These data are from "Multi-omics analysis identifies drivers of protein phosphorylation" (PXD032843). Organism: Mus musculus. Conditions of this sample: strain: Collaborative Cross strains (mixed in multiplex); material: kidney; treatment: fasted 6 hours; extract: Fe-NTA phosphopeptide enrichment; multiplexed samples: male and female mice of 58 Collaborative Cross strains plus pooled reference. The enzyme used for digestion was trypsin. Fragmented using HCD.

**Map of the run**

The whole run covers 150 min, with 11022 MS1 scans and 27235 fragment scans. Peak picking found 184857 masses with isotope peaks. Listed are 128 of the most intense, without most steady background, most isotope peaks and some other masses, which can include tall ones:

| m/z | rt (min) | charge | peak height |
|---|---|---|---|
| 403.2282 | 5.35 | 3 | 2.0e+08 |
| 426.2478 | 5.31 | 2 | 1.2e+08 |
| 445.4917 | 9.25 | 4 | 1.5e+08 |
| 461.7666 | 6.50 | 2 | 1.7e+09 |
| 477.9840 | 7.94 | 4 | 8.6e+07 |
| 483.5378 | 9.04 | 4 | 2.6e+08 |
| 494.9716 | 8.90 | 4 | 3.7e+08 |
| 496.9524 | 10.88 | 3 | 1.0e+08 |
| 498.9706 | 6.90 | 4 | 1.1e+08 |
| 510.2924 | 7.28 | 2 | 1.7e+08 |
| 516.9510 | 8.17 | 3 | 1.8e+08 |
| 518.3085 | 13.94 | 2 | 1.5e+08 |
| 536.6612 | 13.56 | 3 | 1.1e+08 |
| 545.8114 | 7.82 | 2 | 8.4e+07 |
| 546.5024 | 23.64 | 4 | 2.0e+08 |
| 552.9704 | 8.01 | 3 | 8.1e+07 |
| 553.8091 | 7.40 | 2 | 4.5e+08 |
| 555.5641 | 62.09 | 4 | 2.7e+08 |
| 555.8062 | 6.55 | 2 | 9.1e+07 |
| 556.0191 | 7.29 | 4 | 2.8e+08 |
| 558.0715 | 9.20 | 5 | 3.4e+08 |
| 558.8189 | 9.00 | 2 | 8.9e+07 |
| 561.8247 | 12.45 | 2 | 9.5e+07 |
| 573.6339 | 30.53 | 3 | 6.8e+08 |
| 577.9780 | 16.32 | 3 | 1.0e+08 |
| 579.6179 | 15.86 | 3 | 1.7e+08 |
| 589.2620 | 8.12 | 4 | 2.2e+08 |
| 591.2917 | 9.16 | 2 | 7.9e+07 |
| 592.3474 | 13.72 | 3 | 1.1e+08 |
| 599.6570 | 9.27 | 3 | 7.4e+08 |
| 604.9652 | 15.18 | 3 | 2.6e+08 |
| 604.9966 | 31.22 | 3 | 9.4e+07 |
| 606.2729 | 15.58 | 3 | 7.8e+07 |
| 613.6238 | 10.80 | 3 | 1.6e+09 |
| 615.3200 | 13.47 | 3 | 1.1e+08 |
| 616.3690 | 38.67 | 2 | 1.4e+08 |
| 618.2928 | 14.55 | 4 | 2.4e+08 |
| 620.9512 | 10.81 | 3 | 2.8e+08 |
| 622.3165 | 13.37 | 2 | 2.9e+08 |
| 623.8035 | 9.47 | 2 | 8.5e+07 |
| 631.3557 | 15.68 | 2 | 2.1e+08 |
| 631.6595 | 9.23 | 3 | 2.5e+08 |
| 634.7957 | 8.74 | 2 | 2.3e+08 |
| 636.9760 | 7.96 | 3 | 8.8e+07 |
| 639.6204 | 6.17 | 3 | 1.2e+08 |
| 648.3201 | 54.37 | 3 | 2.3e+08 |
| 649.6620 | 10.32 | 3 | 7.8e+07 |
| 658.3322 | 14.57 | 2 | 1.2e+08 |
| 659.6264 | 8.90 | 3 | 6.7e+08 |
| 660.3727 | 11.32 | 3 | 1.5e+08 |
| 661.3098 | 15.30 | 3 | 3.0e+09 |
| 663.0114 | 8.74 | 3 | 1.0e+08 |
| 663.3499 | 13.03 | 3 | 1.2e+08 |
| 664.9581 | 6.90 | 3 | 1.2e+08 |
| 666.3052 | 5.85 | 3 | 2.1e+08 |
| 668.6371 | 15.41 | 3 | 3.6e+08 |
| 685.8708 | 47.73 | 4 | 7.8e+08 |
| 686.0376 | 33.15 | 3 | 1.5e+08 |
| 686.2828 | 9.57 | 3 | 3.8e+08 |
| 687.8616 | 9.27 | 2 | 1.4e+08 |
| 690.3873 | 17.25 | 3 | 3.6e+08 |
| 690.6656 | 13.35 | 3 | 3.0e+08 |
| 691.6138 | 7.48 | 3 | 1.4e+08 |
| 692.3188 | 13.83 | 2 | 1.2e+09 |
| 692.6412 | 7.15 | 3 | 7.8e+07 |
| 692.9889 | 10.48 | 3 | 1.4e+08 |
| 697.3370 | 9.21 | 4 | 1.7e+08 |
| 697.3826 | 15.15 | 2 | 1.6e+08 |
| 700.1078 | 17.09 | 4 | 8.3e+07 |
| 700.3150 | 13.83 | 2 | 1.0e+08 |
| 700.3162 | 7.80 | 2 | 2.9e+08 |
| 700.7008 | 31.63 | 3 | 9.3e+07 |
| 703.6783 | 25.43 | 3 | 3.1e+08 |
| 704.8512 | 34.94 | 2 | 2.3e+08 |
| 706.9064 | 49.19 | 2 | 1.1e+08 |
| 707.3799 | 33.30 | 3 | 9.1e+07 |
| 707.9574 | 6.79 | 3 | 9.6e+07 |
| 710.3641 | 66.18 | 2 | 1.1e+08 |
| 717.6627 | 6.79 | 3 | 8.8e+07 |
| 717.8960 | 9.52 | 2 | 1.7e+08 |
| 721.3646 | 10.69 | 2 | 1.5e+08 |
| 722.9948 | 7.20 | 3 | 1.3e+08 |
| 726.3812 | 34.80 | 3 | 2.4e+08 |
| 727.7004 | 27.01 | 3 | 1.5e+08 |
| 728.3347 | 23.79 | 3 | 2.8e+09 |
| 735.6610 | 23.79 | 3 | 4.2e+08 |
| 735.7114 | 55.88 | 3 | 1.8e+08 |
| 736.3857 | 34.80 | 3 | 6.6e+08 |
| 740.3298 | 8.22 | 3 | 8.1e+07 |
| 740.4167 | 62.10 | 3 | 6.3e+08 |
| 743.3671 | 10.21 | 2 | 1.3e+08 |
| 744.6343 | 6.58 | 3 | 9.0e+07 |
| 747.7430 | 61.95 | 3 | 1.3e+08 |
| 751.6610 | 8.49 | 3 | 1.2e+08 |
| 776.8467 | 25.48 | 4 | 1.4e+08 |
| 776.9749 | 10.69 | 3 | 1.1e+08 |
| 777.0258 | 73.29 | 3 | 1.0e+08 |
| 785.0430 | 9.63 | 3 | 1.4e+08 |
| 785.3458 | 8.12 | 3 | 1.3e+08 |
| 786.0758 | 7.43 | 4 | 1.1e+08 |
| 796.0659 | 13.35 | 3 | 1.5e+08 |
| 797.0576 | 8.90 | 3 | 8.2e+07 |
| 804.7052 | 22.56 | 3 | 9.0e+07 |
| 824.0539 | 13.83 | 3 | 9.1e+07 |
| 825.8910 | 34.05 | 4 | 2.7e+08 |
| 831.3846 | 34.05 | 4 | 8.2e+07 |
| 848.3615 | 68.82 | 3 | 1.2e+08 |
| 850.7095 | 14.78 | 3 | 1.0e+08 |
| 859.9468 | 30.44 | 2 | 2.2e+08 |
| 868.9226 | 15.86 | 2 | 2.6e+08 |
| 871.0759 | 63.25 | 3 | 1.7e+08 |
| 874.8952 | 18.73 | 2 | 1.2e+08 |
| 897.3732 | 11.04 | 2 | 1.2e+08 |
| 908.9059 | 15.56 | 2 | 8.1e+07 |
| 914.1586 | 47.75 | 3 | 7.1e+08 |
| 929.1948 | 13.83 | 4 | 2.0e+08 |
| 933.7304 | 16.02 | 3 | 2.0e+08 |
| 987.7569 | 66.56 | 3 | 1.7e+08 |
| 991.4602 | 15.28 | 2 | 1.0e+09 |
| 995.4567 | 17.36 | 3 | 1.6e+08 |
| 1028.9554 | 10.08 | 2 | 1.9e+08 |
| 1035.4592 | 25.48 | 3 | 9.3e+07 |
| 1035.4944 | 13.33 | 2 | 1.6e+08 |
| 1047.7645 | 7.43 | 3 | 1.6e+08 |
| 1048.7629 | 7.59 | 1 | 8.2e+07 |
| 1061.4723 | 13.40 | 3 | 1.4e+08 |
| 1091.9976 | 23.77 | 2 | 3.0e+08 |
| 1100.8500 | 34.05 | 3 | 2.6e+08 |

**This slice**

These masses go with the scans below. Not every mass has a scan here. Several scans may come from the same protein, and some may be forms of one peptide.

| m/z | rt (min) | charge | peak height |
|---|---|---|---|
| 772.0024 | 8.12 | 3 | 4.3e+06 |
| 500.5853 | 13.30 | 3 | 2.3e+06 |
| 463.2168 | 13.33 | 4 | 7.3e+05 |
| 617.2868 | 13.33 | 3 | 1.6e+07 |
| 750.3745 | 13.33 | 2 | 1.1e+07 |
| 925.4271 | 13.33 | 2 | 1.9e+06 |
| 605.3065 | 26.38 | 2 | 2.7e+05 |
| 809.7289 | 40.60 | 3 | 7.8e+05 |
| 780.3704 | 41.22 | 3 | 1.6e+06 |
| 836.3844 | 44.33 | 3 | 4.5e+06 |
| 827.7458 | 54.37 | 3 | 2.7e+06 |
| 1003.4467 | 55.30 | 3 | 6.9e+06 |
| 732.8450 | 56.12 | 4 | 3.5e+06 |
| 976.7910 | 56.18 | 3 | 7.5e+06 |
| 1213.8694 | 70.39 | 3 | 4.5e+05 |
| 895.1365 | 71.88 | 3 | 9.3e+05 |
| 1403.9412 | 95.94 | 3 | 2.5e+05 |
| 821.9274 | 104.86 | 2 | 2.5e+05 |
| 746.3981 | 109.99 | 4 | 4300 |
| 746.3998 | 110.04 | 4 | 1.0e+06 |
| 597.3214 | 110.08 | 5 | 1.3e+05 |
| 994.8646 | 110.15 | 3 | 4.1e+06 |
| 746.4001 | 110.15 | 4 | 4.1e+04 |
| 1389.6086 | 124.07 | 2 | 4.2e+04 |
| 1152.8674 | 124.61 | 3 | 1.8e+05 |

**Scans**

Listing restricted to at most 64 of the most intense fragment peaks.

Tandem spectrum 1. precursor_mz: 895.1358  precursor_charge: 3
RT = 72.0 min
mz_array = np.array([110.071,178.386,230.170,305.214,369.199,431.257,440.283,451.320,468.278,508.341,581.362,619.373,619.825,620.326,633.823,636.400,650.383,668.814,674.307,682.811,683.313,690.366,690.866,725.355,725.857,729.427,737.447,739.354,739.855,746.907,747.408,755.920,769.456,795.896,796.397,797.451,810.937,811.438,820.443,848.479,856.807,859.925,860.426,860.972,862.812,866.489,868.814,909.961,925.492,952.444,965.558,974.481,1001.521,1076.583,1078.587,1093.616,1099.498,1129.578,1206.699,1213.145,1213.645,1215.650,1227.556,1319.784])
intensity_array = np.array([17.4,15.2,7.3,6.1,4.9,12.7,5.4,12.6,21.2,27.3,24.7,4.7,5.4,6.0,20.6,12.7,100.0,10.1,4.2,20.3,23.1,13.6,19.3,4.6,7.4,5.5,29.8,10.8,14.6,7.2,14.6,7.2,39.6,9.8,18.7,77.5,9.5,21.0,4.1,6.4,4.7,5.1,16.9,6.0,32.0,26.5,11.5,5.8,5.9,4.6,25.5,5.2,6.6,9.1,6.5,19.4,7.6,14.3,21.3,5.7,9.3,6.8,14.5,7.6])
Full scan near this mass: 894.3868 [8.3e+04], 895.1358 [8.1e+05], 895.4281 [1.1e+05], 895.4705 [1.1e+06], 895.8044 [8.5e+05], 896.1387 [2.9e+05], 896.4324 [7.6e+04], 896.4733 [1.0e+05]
Assignment: (+304.21)-GS(+79.97)GPTSVEQHLLQVETQGK(+304.21)
How sure: 0.80
Alternative assignments: (+304.21)-GSGPT(+79.97)SVEQHLLQVETQGK(+304.21) (0.10); (+304.21)-GSGPTS(+79.97)VEQHLLQVETQGK(+304.21) (0.05)
Positional isomers that this scan does not fully resolve.
Protein: Major facilitator superfamily domain containing 4B5 (Mfsd4b5, E9PYY6)
Annotation (top candidate):
451.32	y1
508.34	y2
636.40	y3
737.45	y4
866.49	y5
965.56	y6
1093.62	y7
1206.70	y8
1319.78	y9
683.31	b4
1099.50	b8
1227.56	b9
682.81	b10++
739.35	b11++
795.90	b12++
859.93	b13++
619.37	y3-NH3
848.48	y5-H2O
1076.58	y7-NH3
431.26	b2-H3PO4
952.44	b7-H2O
1001.52	b8-H3PO4
1129.58	b9-H3PO4
633.82	b10-H3PO4++
690.37	b11-H3PO4++
746.91	b12-H3PO4++
810.94	b13-H3PO4++
110.07	imm H
305.21	tag ion
690.87	b11-H3PO4++ 13C
739.86	b11++ 13C
796.40	b12++ 13C

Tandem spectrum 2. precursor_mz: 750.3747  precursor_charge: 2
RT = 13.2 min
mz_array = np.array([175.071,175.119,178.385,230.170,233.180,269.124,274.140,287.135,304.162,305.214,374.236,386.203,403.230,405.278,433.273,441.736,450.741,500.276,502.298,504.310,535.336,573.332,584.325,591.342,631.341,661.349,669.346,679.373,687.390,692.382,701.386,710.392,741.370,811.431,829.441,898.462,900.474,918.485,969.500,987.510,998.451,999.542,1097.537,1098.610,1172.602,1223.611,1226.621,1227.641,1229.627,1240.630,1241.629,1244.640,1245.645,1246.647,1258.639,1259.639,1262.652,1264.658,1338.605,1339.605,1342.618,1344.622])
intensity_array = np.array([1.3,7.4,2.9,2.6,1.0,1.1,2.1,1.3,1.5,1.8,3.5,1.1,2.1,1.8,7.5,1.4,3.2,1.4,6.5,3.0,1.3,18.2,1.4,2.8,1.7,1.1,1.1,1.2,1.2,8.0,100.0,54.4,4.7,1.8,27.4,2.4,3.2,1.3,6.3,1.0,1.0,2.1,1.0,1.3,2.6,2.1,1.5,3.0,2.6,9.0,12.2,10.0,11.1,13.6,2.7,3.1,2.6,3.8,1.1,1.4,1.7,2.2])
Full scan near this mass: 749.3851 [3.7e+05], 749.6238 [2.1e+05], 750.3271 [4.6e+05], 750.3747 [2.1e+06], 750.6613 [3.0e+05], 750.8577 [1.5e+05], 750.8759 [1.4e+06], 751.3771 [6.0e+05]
Assignment: (+304.21)-QAS(+79.97)PTEVVER
How sure: 0.99
Protein: Pumilio homolog 2 (Pum2, Q80U58)
Annotation:
175.12	y1
304.16	y2
403.23	y3
502.30	y4
631.34	y5
829.44	y7
433.27	b1
504.31	b2
998.45	b6
287.14	y2-NH3
386.20	y3-NH3
811.43	y7-H2O
898.46	y8-H3PO4
969.50	y9-H3PO4
573.33	b3-H3PO4
900.47	b6-H3PO4
999.54	b7-H3PO4
1098.61	b8-H3PO4
405.28	a1
701.39	precursor-H3PO4++
741.37	precursor-H2O++
305.21	tag ion

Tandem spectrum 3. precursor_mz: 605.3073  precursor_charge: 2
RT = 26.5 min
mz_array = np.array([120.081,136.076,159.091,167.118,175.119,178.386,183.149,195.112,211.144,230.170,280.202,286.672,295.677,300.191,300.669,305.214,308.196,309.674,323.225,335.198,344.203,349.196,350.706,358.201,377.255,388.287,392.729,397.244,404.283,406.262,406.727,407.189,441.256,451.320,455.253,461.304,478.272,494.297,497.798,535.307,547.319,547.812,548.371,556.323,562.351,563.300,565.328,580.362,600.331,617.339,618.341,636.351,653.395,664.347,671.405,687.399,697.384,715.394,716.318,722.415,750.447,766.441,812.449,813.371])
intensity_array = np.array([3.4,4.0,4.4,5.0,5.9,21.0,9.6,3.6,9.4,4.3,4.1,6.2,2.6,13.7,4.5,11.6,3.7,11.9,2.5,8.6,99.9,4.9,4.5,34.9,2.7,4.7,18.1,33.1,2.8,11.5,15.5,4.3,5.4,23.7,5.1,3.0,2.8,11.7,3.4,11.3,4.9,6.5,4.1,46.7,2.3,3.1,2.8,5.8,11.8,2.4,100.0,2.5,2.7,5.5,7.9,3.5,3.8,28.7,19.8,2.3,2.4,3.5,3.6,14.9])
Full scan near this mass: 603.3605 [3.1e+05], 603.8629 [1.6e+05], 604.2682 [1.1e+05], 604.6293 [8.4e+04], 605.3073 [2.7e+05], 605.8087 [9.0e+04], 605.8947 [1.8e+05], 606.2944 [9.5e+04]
Assignment: (+304.21)-TET(+79.97)PPPLA
How sure: 0.99
Protein: Protein LSM12 (Lsm12, Q9D0R8)
Annotation:
300.19	y3
397.24	y4
494.30	y5
406.26	b1
535.31	b2
716.32	b3
813.37	b4
618.34	b3-H3PO4
715.39	b4-H3PO4
812.45	b5-H3PO4
556.32	precursor-H3PO4++
167.12	int PP-CO
183.15	int PL-CO
195.11	int PP
211.14	int PL
308.20	int PPL
305.21	tag ion

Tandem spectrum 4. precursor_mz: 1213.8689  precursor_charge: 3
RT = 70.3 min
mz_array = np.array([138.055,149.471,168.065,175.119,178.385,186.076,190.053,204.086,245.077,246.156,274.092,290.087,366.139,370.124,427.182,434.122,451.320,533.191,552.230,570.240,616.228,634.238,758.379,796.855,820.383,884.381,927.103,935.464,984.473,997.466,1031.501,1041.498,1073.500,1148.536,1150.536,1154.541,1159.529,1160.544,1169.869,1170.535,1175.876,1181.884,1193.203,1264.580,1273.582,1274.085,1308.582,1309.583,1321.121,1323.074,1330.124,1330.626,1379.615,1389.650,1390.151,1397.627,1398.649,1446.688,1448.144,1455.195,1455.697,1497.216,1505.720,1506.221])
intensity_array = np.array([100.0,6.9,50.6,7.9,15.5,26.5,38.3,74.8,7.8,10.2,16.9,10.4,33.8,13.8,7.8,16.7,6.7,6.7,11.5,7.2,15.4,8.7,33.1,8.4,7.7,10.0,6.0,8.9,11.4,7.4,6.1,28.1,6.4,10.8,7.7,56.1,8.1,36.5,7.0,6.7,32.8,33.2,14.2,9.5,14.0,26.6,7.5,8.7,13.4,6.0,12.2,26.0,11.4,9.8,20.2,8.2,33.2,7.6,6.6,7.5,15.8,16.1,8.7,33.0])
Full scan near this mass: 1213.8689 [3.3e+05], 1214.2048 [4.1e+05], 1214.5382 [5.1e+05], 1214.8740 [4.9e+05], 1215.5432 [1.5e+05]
Assignment: (+42.01)-M(+15.99)EDVTLHIVERPYSGFPDASS(+79.97)EGPEPTQGEAR
How sure: 0.50
Alternative assignments: (+42.01)-M(+15.99)EDVTLHIVERPYSGFPDAS(+79.97)SEGPEPTQGEAR (0.30); (+42.01)-M(+15.99)EDVTLHIVERPYS(+79.97)GFPDASSEGPEPTQGEAR (0.05); (+42.01)-M(+15.99)EDVTLHIVERPY(+79.97)SGFPDASSEGPEPTQGEAR (0.05)
Positional isomers that this scan does not fully resolve.
Protein: Caveolae-associated protein 1 (Cavin1, O54724)
Annotation (top candidate):
175.12	y1
246.16	y2
758.38	y7
984.47	y9
1041.50	y10
1170.54	y11
190.05	b1
434.12	b3
533.19	b4
634.24	b5
884.38	b7
997.47	b8
1397.63	y14-H3PO4
370.12	b3-CH4SO
570.24	b5-CH4SO
616.23	b5-H2O
820.38	b7-CH4SO

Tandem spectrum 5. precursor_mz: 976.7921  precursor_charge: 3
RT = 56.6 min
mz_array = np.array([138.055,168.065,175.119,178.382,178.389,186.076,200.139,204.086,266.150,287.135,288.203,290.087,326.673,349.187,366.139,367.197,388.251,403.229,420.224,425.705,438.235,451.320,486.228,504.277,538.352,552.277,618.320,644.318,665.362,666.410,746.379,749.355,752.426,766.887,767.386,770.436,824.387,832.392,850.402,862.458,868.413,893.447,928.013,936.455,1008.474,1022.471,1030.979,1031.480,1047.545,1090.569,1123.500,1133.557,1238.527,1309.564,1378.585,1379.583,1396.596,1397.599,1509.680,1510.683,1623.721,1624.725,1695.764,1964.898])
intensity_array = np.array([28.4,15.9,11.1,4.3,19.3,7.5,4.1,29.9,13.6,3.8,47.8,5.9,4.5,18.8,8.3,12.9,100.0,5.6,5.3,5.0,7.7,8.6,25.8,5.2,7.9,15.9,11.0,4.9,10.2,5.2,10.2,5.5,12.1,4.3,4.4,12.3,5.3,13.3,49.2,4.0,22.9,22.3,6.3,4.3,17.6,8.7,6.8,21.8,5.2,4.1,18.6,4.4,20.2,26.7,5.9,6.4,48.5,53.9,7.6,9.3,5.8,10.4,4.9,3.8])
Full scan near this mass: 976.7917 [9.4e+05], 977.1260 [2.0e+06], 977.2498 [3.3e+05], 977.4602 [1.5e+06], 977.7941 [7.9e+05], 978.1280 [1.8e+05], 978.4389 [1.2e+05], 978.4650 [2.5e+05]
Assignment: (+304.21)-T(+79.97)PPSTPPATANLSADDDFQNTDLR
How sure: 0.99
Protein: Deoxynucleoside triphosphate triphosphohydrolase SAMHD1 (Samhd1, Q60710)
Annotation:
175.12	y1
288.20	y2
403.23	y3
504.28	y4
618.32	y5
746.38	y6
893.45	y7
1008.47	y8
1123.50	y9
1238.53	y10
1309.56	y11
1396.60	y12
1509.68	y13
1623.72	y14
1030.98	y19++
486.23	b1
868.41	b5
1133.56	b8
1378.59	y12-H2O
1022.47	y19-NH3++
749.36	b4-H2O
770.44	b5-H3PO4
850.40	b5-H2O
266.15	int PPA
287.14	int TAN
367.20	int TPPA
438.24	int PPATA
552.28	int PPATAN
1379.58	y12-H2O 13C
1397.60	y12 13C
1510.68	y13 13C
1624.73	y14 13C

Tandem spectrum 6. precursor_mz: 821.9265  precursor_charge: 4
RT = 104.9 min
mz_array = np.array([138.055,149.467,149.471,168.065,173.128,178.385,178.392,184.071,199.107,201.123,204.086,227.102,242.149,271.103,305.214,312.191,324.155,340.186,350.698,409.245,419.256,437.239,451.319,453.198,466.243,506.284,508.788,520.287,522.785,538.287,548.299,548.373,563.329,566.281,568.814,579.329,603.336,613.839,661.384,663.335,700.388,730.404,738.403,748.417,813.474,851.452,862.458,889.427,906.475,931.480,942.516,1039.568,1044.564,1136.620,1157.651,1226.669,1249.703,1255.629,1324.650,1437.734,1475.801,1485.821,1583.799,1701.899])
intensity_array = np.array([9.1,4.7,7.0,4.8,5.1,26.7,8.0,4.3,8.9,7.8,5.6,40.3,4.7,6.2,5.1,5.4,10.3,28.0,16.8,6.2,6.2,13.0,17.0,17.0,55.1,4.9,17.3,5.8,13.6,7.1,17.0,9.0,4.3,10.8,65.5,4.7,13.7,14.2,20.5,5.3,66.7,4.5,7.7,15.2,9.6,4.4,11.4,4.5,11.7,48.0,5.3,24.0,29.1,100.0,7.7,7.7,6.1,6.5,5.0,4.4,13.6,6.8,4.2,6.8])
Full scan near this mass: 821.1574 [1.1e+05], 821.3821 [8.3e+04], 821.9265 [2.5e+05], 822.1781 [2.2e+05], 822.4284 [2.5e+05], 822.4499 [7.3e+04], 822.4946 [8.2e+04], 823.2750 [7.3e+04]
Assignment: (+304.21)-NELSNS(+79.97)ILSLQPEPEIPPELPPPRPH
How sure: 0.98
Protein: Ras-related protein Rab-12 (Rab12, P35283)
Annotation:
506.28	y4
603.34	y5
700.39	y6
350.70	y6++
813.47	y7
942.52	y8
1039.57	y9
520.29	y9++
1136.62	y10
568.81	y10++
1249.70	y11
1475.80	y13
738.40	y13++
1701.90	y15
851.45	y15++
419.26	b1
548.30	b2
661.38	b3
748.42	b4
862.46	b5
1255.63	b8
1583.80	b11
906.48	y16-H2O++
730.40	b4-H2O
931.48	b6-H3PO4
1044.56	b7-H3PO4
1157.65	b8-H3PO4
1324.65	b9-H2O
1437.73	b10-H2O
1485.82	b11-H3PO4
173.13	int LS-CO
199.11	int PE-CO
201.12	int LS
227.10	int PE
242.15	int LQ
324.16	int PEP
340.19	int PEI
437.24	int PEIP
453.20	int PEPE
566.28	int PEPEI
663.34	int PEPEIP
305.21	tag ion

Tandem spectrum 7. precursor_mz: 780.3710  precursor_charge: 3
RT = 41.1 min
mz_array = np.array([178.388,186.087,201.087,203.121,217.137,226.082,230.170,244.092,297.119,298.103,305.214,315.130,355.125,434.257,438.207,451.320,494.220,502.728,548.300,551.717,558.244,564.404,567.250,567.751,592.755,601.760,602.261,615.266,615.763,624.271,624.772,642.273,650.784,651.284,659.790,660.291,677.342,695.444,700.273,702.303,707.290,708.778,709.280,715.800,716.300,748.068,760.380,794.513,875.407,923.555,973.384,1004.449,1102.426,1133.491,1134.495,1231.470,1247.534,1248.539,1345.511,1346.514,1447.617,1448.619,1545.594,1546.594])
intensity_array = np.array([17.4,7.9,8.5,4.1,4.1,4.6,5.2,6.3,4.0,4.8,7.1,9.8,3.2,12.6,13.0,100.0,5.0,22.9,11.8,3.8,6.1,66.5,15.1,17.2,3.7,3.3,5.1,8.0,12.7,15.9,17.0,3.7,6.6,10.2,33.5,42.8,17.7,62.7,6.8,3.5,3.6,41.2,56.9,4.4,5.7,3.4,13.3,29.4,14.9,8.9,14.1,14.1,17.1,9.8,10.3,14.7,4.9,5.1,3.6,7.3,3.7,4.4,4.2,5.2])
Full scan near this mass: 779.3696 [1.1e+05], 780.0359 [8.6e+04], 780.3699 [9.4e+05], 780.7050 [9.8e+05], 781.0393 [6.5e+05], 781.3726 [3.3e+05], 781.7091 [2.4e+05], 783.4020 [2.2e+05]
Assignment: (+304.21)-ENET(+79.97)DEENAEVMIK(+304.21)
How sure: 0.99
Protein: Regulator of nonsense transcripts 2 (Upf2, A2AT37)
Annotation:
451.32	y1
564.40	y2
695.44	y3
794.51	y4
923.56	y5
434.26	b1
548.30	b2
677.34	b3
973.38	b5
1102.43	b6
1231.47	b7
1345.51	b8
1545.59	b10
760.38	b4-H3PO4
875.41	b5-H3PO4
1004.45	b6-H3PO4
1133.49	b7-H3PO4
1247.53	b8-H3PO4
1447.62	b10-H3PO4
186.09	int NA
201.09	int AE
226.08	int NE-H2O
244.09	int NE
297.12	int ENA-H2O
315.13	int ENA
305.21	tag ion
1134.50	b7-H3PO4 13C
1248.54	b8-H3PO4 13C
1448.62	b10-H3PO4 13C
1546.59	b10 13C

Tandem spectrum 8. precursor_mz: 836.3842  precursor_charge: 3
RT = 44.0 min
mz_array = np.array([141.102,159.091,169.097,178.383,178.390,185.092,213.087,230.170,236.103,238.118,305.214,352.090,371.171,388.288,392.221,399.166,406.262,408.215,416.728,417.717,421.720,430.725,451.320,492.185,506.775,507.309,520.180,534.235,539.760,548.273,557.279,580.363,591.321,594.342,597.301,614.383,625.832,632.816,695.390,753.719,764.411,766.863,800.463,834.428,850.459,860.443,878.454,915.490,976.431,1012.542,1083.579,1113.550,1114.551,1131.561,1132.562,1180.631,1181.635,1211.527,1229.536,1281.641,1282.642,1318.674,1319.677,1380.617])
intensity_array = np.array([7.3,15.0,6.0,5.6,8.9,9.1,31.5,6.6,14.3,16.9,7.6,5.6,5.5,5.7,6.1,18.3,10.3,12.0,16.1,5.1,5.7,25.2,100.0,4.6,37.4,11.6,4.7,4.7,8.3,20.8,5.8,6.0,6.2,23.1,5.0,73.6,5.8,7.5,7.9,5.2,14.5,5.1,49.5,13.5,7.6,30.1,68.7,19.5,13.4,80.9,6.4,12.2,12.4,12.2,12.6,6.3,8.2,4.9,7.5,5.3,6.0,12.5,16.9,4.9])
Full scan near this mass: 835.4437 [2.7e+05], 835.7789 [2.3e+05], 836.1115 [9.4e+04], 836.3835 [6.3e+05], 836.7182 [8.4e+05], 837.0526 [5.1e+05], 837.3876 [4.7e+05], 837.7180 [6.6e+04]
Assignment: (+304.21)-TTSTS(+79.97)NPSS(+79.97)PAPDWYK(+304.21)
How sure: 0.65
Alternative assignments: (+304.21)-TTSTS(+79.97)NPS(+79.97)SPAPDWYK(+304.21) (0.25)
Positional isomers that this scan does not fully resolve.
Protein: Transcriptional regulator ATRX (Atrx, Q61687)
Annotation (top candidate):
451.32	y1
614.38	y2
800.46	y3
915.49	y4
1012.54	y5
506.78	y5++
1083.58	y6
1180.63	y7
406.26	b1
507.31	b2
594.34	b3
695.39	b4
976.43	b6
392.22	y3-NH3++
764.41	b5-H3PO4
878.45	b6-H3PO4
1229.54	b9-H3PO4
141.10	int PA-CO
169.10	int PA
185.09	int PS
213.09	int PD
352.09	int PSS(+79.97)
399.17	int PDW
520.18	int PSS(+79.97)PA
159.09	imm W
305.21	tag ion
1181.64	y7 13C

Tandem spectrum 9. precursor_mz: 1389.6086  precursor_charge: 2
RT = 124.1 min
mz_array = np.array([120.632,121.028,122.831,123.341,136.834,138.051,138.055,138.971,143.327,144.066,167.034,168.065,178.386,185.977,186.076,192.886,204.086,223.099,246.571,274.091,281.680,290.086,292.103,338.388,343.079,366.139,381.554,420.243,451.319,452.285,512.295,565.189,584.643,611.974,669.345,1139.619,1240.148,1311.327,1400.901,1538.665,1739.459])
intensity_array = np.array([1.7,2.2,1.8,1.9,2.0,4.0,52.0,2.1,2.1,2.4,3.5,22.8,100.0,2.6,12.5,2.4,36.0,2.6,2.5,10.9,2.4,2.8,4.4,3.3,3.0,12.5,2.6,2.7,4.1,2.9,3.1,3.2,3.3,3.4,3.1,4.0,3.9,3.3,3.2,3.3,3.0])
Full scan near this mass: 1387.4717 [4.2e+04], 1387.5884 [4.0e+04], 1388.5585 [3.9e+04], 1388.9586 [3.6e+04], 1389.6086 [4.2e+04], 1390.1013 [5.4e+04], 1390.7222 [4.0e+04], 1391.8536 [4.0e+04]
Assignment: no peptide assigned

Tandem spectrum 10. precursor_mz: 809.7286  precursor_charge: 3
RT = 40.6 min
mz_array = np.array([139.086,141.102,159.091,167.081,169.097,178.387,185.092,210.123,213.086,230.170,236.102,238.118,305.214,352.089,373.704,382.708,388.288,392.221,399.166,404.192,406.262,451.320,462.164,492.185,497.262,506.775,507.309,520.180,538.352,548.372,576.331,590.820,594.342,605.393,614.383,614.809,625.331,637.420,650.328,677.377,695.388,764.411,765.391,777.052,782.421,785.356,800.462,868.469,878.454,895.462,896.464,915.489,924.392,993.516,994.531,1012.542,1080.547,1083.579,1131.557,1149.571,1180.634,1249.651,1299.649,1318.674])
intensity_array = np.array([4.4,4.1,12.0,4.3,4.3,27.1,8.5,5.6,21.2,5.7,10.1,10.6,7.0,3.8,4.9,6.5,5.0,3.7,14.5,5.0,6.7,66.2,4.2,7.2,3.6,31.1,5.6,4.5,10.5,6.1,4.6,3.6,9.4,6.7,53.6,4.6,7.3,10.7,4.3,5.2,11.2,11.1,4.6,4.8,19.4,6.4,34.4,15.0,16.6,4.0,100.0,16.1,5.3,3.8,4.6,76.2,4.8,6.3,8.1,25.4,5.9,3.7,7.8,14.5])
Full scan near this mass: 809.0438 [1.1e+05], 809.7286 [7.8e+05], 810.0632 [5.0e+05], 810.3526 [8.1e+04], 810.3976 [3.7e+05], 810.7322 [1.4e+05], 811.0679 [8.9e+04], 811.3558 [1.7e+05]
Assignment: (+304.21)-TTSTSNPSS(+79.97)PAPDWYK(+304.21)
How sure: 0.98
Protein: Transcriptional regulator ATRX (Atrx, Q61687)
Annotation:
451.32	y1
614.38	y2
800.46	y3
915.49	y4
1012.54	y5
506.78	y5++
1083.58	y6
1180.63	y7
590.82	y7++
406.26	b1
507.31	b2
594.34	b3
695.39	b4
782.42	b5
896.46	b6
993.52	b7
1080.55	b8
392.22	y3-NH3++
994.53	y5-H2O
1249.65	y8-H3PO4
625.33	y8-H3PO4++
576.33	b3-H2O
677.38	b4-H2O
764.41	b5-H2O
878.45	b6-H2O
1149.57	b9-H3PO4
868.47	a6
141.10	int PA-CO
167.08	int PS-H2O
169.10	int PA
185.09	int PS
213.09	int PD
352.09	int PSS(+79.97)
399.17	int PDW
520.18	int PSS(+79.97)PA
159.09	imm W
305.21	tag ion

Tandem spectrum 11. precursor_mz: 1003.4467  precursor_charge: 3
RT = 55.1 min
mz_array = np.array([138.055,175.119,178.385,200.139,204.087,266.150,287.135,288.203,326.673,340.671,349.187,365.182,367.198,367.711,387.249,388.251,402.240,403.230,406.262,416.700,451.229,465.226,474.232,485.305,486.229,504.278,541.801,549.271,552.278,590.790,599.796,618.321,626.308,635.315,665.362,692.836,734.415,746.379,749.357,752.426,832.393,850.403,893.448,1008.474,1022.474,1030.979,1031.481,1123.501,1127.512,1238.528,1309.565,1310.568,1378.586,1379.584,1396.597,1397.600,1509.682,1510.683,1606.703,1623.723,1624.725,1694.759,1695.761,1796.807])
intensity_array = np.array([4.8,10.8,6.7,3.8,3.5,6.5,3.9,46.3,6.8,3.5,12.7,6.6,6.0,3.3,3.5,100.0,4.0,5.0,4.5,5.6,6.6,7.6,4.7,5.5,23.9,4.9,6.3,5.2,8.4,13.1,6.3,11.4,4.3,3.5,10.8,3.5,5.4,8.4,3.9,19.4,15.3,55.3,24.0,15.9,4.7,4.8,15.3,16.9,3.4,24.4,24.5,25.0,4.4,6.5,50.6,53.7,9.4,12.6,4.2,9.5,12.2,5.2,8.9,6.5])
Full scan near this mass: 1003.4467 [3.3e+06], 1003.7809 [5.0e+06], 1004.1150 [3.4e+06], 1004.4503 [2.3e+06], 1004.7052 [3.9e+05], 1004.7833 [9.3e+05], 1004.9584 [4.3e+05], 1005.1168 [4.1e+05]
Compared with scan 5, the neutral mass is about 79.96 Da heavier. Shared peaks include scan 5's y8, y9, y10, y11, y12, y13, y14 and y19++.
Assignment: (+304.21)-T(+79.97)PPST(+79.97)PPATANLSADDDFQNTDLR
How sure: 0.65
Alternative assignments: (+304.21)-T(+79.97)PPS(+79.97)TPPATANLSADDDFQNTDLR (0.30)
Positional isomers that this scan does not fully resolve.
Protein: Deoxynucleoside triphosphate triphosphohydrolase SAMHD1 (Samhd1, Q60710)
Annotation (top candidate):
175.12	y1
288.20	y2
403.23	y3
504.28	y4
618.32	y5
746.38	y6
893.45	y7
1008.47	y8
1123.50	y9
1238.53	y10
1309.57	y11
1396.60	y12
1509.68	y13
1623.72	y14
1694.76	y15
1030.98	y19++
486.23	b1
365.18	y6-NH3++
1378.59	y12-H2O
1606.70	y14-NH3
1022.47	y19-NH3++
485.31	b2-H3PO4
749.36	b4-H2O
850.40	b5-H3PO4
266.15	int PPA
287.14	int TAN
367.20	int PPAT
552.28	int PPATAN
1310.57	y11 13C
1379.58	y12-H2O 13C
1397.60	y12 13C
1510.68	y13 13C
1624.73	y14 13C
1695.76	y15 13C

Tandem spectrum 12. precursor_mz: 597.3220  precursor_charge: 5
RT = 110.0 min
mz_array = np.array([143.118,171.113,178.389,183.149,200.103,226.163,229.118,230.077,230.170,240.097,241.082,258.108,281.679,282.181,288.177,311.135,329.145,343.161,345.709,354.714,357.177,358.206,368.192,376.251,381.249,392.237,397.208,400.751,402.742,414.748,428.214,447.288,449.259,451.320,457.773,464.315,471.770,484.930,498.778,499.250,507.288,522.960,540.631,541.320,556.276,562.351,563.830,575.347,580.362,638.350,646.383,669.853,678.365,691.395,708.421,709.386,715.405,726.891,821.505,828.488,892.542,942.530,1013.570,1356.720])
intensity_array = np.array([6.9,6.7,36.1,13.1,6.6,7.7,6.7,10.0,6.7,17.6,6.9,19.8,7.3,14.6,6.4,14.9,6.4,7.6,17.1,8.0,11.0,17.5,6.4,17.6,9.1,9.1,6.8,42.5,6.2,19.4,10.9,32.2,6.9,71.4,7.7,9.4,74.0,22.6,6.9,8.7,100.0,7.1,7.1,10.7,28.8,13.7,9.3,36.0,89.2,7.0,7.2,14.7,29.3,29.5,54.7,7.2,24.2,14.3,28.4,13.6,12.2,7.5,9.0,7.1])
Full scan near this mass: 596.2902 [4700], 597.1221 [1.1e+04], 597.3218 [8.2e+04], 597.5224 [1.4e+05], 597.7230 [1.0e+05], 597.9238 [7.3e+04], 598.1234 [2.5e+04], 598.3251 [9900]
Assignment: (+304.21)-AAQAS(+79.97)LNALNDPIAVEQALQEK(+304.21)
How sure: 0.99
Protein: Utrophin (Utrn, E9Q6R7)
Annotation:
451.32	y1
226.16	y1++
580.36	y2
708.42	y3
354.71	y3++
821.51	y4
892.54	y5
376.25	b1
447.29	b2
575.35	b3
646.38	b4
562.35	y2-H2O
281.68	y2-H2O++
691.40	y3-NH3
345.71	y3-H2O++
402.74	y4-NH3++
715.41	b5-H3PO4
828.49	b6-H3PO4
942.53	b7-H3PO4
1013.57	b8-H3PO4
143.12	int AV-CO
171.11	int AV
200.10	int AQ
229.12	int VE
230.08	int ND
240.10	int EQ-H2O
258.11	int EQ
282.18	int PIA
311.14	int EQA-H2O
329.15	int EQA
343.16	int LND
357.18	int VEQ
381.25	int PIAV
397.21	int DPIA
428.21	int AVEQ
638.35	int PIAVEQ

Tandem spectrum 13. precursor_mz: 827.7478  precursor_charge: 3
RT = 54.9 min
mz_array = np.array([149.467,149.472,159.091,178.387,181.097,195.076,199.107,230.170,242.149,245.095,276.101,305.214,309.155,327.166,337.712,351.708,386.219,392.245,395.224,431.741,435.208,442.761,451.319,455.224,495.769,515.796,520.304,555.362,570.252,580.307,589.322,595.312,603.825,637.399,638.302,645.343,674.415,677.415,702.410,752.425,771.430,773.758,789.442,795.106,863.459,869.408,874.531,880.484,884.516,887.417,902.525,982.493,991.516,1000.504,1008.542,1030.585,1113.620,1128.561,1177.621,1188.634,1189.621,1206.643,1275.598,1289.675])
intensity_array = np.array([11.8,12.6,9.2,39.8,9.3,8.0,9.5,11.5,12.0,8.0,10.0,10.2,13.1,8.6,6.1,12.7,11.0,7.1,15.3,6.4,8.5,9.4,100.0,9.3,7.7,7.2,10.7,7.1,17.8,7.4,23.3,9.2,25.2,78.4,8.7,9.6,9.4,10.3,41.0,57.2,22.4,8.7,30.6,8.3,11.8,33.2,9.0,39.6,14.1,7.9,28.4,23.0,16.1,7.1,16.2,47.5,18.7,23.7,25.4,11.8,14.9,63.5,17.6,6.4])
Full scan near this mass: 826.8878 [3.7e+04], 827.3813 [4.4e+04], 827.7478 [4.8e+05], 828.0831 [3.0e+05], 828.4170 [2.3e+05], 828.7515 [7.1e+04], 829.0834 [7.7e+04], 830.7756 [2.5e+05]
Assignment: (+304.21)-SQS(+79.97)LSLQM(+15.99)PTQQDWK(+304.21)
How sure: 0.98
Protein: AMP deaminase 3 (Ampd3, O08739)
Annotation:
451.32	y1
637.40	y2
752.43	y3
880.48	y4
1008.54	y5
1206.64	y7
603.83	y7++
392.25	b1
520.30	b2
887.42	b5
1000.50	b6
1128.56	b7
1275.60	b8
863.46	y4-NH3
431.74	y4-H2O++
991.52	y5-NH3
495.77	y5-H2O++
1188.63	y7-H2O
1189.62	y7-NH3
595.31	y7-NH3++
1289.68	y8-CH4SO
589.32	b3-H3PO4
702.41	b4-H3PO4
789.44	b5-H3PO4
869.41	b5-H2O
902.53	b6-H3PO4
982.49	b6-H2O
1030.59	b7-H3PO4
1177.62	b8-H3PO4
181.10	int PT-H2O
199.11	int PT
242.15	int LQ
245.10	int M(+15.99)P
276.10	int QM(+15.99)
309.16	int PTQ-H2O
327.17	int PTQ
455.22	int PTQQ
570.25	int PTQQD
159.09	imm W
305.21	tag ion

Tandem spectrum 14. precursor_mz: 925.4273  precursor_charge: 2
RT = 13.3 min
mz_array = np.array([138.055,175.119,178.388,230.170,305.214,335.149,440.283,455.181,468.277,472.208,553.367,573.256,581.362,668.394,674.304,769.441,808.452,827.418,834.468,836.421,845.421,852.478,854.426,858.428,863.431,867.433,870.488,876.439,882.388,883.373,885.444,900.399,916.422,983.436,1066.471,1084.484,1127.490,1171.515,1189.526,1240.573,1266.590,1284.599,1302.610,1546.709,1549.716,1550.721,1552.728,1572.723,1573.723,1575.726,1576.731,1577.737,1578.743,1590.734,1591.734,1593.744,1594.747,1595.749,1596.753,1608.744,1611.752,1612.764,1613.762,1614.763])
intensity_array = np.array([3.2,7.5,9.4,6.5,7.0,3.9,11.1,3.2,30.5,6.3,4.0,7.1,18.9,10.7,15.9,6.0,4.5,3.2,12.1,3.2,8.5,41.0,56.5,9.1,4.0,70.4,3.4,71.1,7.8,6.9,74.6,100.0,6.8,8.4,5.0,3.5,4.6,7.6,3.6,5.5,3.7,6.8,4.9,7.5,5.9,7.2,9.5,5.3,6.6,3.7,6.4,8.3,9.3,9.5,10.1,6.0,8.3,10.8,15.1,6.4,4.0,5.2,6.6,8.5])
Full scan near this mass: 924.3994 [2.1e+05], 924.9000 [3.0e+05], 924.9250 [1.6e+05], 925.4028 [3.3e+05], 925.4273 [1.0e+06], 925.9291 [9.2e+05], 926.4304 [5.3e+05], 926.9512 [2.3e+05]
Assignment: (+304.21)-YLSTT(+79.97)PETTHC(+57.02)R
How sure: 0.99
Protein: Zinc finger and BTB domain-containing protein 20 (Zbtb20, Q8K0L9)
Annotation:
175.12	y1
335.15	y2
472.21	y3
573.26	y4
674.30	y5
900.40	y7
468.28	b1
581.36	b2
668.39	b3
769.44	b4
455.18	y3-NH3
882.39	y7-H2O
883.37	y7-NH3
983.44	y8-H3PO4
1084.48	y9-H3PO4
1171.52	y10-H3PO4
1284.60	y11-H3PO4
852.48	b5-H3PO4
440.28	a1
553.37	a2
876.44	precursor-H3PO4++
916.42	precursor-H2O++
305.21	tag ion

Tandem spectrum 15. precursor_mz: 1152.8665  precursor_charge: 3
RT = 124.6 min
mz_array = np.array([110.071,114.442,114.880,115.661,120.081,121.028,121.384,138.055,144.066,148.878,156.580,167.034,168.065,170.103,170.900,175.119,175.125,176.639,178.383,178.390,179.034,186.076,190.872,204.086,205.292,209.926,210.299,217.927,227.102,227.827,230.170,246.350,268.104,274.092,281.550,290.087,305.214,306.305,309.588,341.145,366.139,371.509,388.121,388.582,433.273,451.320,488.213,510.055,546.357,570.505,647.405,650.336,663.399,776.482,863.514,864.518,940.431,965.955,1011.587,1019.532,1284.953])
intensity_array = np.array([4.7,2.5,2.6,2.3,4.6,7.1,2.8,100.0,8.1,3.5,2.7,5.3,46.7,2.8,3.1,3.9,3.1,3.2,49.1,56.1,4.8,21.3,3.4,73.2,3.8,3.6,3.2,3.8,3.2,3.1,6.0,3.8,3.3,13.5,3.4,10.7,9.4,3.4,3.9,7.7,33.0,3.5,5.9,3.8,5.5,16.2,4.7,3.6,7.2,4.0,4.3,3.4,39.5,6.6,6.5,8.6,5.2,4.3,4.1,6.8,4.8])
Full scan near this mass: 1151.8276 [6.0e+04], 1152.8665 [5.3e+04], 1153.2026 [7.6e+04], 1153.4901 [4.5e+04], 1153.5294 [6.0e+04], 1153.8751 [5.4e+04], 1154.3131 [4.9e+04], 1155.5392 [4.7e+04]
Assignment: (+304.21)-QITQEDDDS(+79.97)DEEVAPENFFSLPDK(+304.21)
How sure: 0.60
Alternative assignments: (+304.21)-QITQEDDDSDEEVAPENFFS(+79.97)LPDK(+304.21) (0.30)
Positional isomers that this scan does not fully resolve.
Protein: Papillary Renal Cell carcinoma (Translocation-associated) (Prcc, Q9EQC8)
Annotation (top candidate):
451.32	y1
663.40	y3
776.48	y4
863.51	y5
433.27	b1
546.36	b2
647.41	b3
1019.53	b6
120.08	imm F
305.21	tag ion

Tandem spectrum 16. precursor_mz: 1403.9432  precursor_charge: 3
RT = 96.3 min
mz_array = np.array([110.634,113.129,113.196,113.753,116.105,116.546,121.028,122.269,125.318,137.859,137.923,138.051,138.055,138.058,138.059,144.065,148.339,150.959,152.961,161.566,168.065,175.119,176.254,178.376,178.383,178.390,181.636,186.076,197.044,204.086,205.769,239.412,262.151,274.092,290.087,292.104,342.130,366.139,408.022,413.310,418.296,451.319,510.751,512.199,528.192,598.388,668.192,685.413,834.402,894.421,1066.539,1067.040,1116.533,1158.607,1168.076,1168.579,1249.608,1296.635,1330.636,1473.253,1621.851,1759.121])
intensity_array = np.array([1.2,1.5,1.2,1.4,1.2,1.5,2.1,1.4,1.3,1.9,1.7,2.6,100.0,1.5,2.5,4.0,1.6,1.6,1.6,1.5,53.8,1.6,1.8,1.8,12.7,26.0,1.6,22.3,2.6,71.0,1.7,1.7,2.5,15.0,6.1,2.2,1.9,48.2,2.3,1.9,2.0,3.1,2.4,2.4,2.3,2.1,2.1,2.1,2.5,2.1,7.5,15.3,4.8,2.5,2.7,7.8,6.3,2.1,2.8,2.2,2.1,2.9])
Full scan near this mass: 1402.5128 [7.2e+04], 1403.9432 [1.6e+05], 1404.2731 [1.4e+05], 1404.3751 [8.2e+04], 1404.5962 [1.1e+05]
Assignment: no peptide assigned

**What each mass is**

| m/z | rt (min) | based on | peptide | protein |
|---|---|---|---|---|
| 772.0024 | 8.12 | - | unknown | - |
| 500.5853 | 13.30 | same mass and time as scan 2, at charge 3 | (+304.21)-QAS(+79.97)PTEVVER | Pum2 |
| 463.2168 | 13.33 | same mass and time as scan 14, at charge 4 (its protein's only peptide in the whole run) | (+304.21)-YLSTT(+79.97)PETTHC(+57.02)R | Zbtb20 (rests on one peptide) |
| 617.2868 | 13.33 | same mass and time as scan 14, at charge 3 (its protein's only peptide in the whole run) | (+304.21)-YLSTT(+79.97)PETTHC(+57.02)R | Zbtb20 (rests on one peptide) |
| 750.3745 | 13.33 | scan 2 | (+304.21)-QAS(+79.97)PTEVVER | Pum2 |
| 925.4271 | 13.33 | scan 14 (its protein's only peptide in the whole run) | (+304.21)-YLSTT(+79.97)PETTHC(+57.02)R | Zbtb20 (rests on one peptide) |
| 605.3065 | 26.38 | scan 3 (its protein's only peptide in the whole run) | (+304.21)-TET(+79.97)PPPLA | Lsm12 (rests on one peptide) |
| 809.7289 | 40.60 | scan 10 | (+304.21)-TTSTSNPSS(+79.97)PAPDWYK(+304.21) | Atrx |
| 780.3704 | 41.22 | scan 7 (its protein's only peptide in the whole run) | (+304.21)-ENET(+79.97)DEENAEVMIK(+304.21) | Upf2 (rests on one peptide) |
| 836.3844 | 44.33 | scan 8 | (+304.21)-TTSTS(+79.97)NPSS(+79.97)PAPDWYK(+304.21) (site uncertain) | Atrx |
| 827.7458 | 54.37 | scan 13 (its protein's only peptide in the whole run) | (+304.21)-SQS(+79.97)LSLQM(+15.99)PTQQDWK(+304.21) | Ampd3 (rests on one peptide) |
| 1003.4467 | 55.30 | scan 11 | (+304.21)-T(+79.97)PPST(+79.97)PPATANLSADDDFQNTDLR (site uncertain) | Samhd1 |
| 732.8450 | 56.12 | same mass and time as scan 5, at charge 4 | (+304.21)-T(+79.97)PPSTPPATANLSADDDFQNTDLR | Samhd1 |
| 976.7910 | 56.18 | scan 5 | (+304.21)-T(+79.97)PPSTPPATANLSADDDFQNTDLR | Samhd1 |
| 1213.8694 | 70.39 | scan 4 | (+42.01)-M(+15.99)EDVTLHIVERPYSGFPDASS(+79.97)EGPEPTQGEAR (site uncertain) | Cavin1 |
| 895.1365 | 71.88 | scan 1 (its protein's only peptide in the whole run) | (+304.21)-GS(+79.97)GPTSVEQHLLQVETQGK(+304.21) (site uncertain) | Mfsd4b5 (rests on one peptide) |
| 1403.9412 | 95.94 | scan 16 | unknown | - |
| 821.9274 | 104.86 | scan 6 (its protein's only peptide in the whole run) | (+304.21)-NELSNS(+79.97)ILSLQPEPEIPPELPPPRPH | Rab12 (rests on one peptide) |
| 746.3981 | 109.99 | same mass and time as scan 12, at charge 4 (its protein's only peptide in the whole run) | (+304.21)-AAQAS(+79.97)LNALNDPIAVEQALQEK(+304.21) | Utrn (rests on one peptide) |
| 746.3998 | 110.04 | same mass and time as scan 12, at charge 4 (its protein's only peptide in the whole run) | (+304.21)-AAQAS(+79.97)LNALNDPIAVEQALQEK(+304.21) | Utrn (rests on one peptide) |
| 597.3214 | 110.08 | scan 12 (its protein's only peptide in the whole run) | (+304.21)-AAQAS(+79.97)LNALNDPIAVEQALQEK(+304.21) | Utrn (rests on one peptide) |
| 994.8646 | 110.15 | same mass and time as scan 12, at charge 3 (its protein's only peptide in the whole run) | (+304.21)-AAQAS(+79.97)LNALNDPIAVEQALQEK(+304.21) | Utrn (rests on one peptide) |
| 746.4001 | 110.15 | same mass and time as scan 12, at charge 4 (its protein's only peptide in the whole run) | (+304.21)-AAQAS(+79.97)LNALNDPIAVEQALQEK(+304.21) | Utrn (rests on one peptide) |
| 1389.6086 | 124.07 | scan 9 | unknown | - |
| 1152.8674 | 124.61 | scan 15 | (+304.21)-QITQEDDDS(+79.97)DEEVAPENFFSLPDK(+304.21) (site uncertain) | Prcc |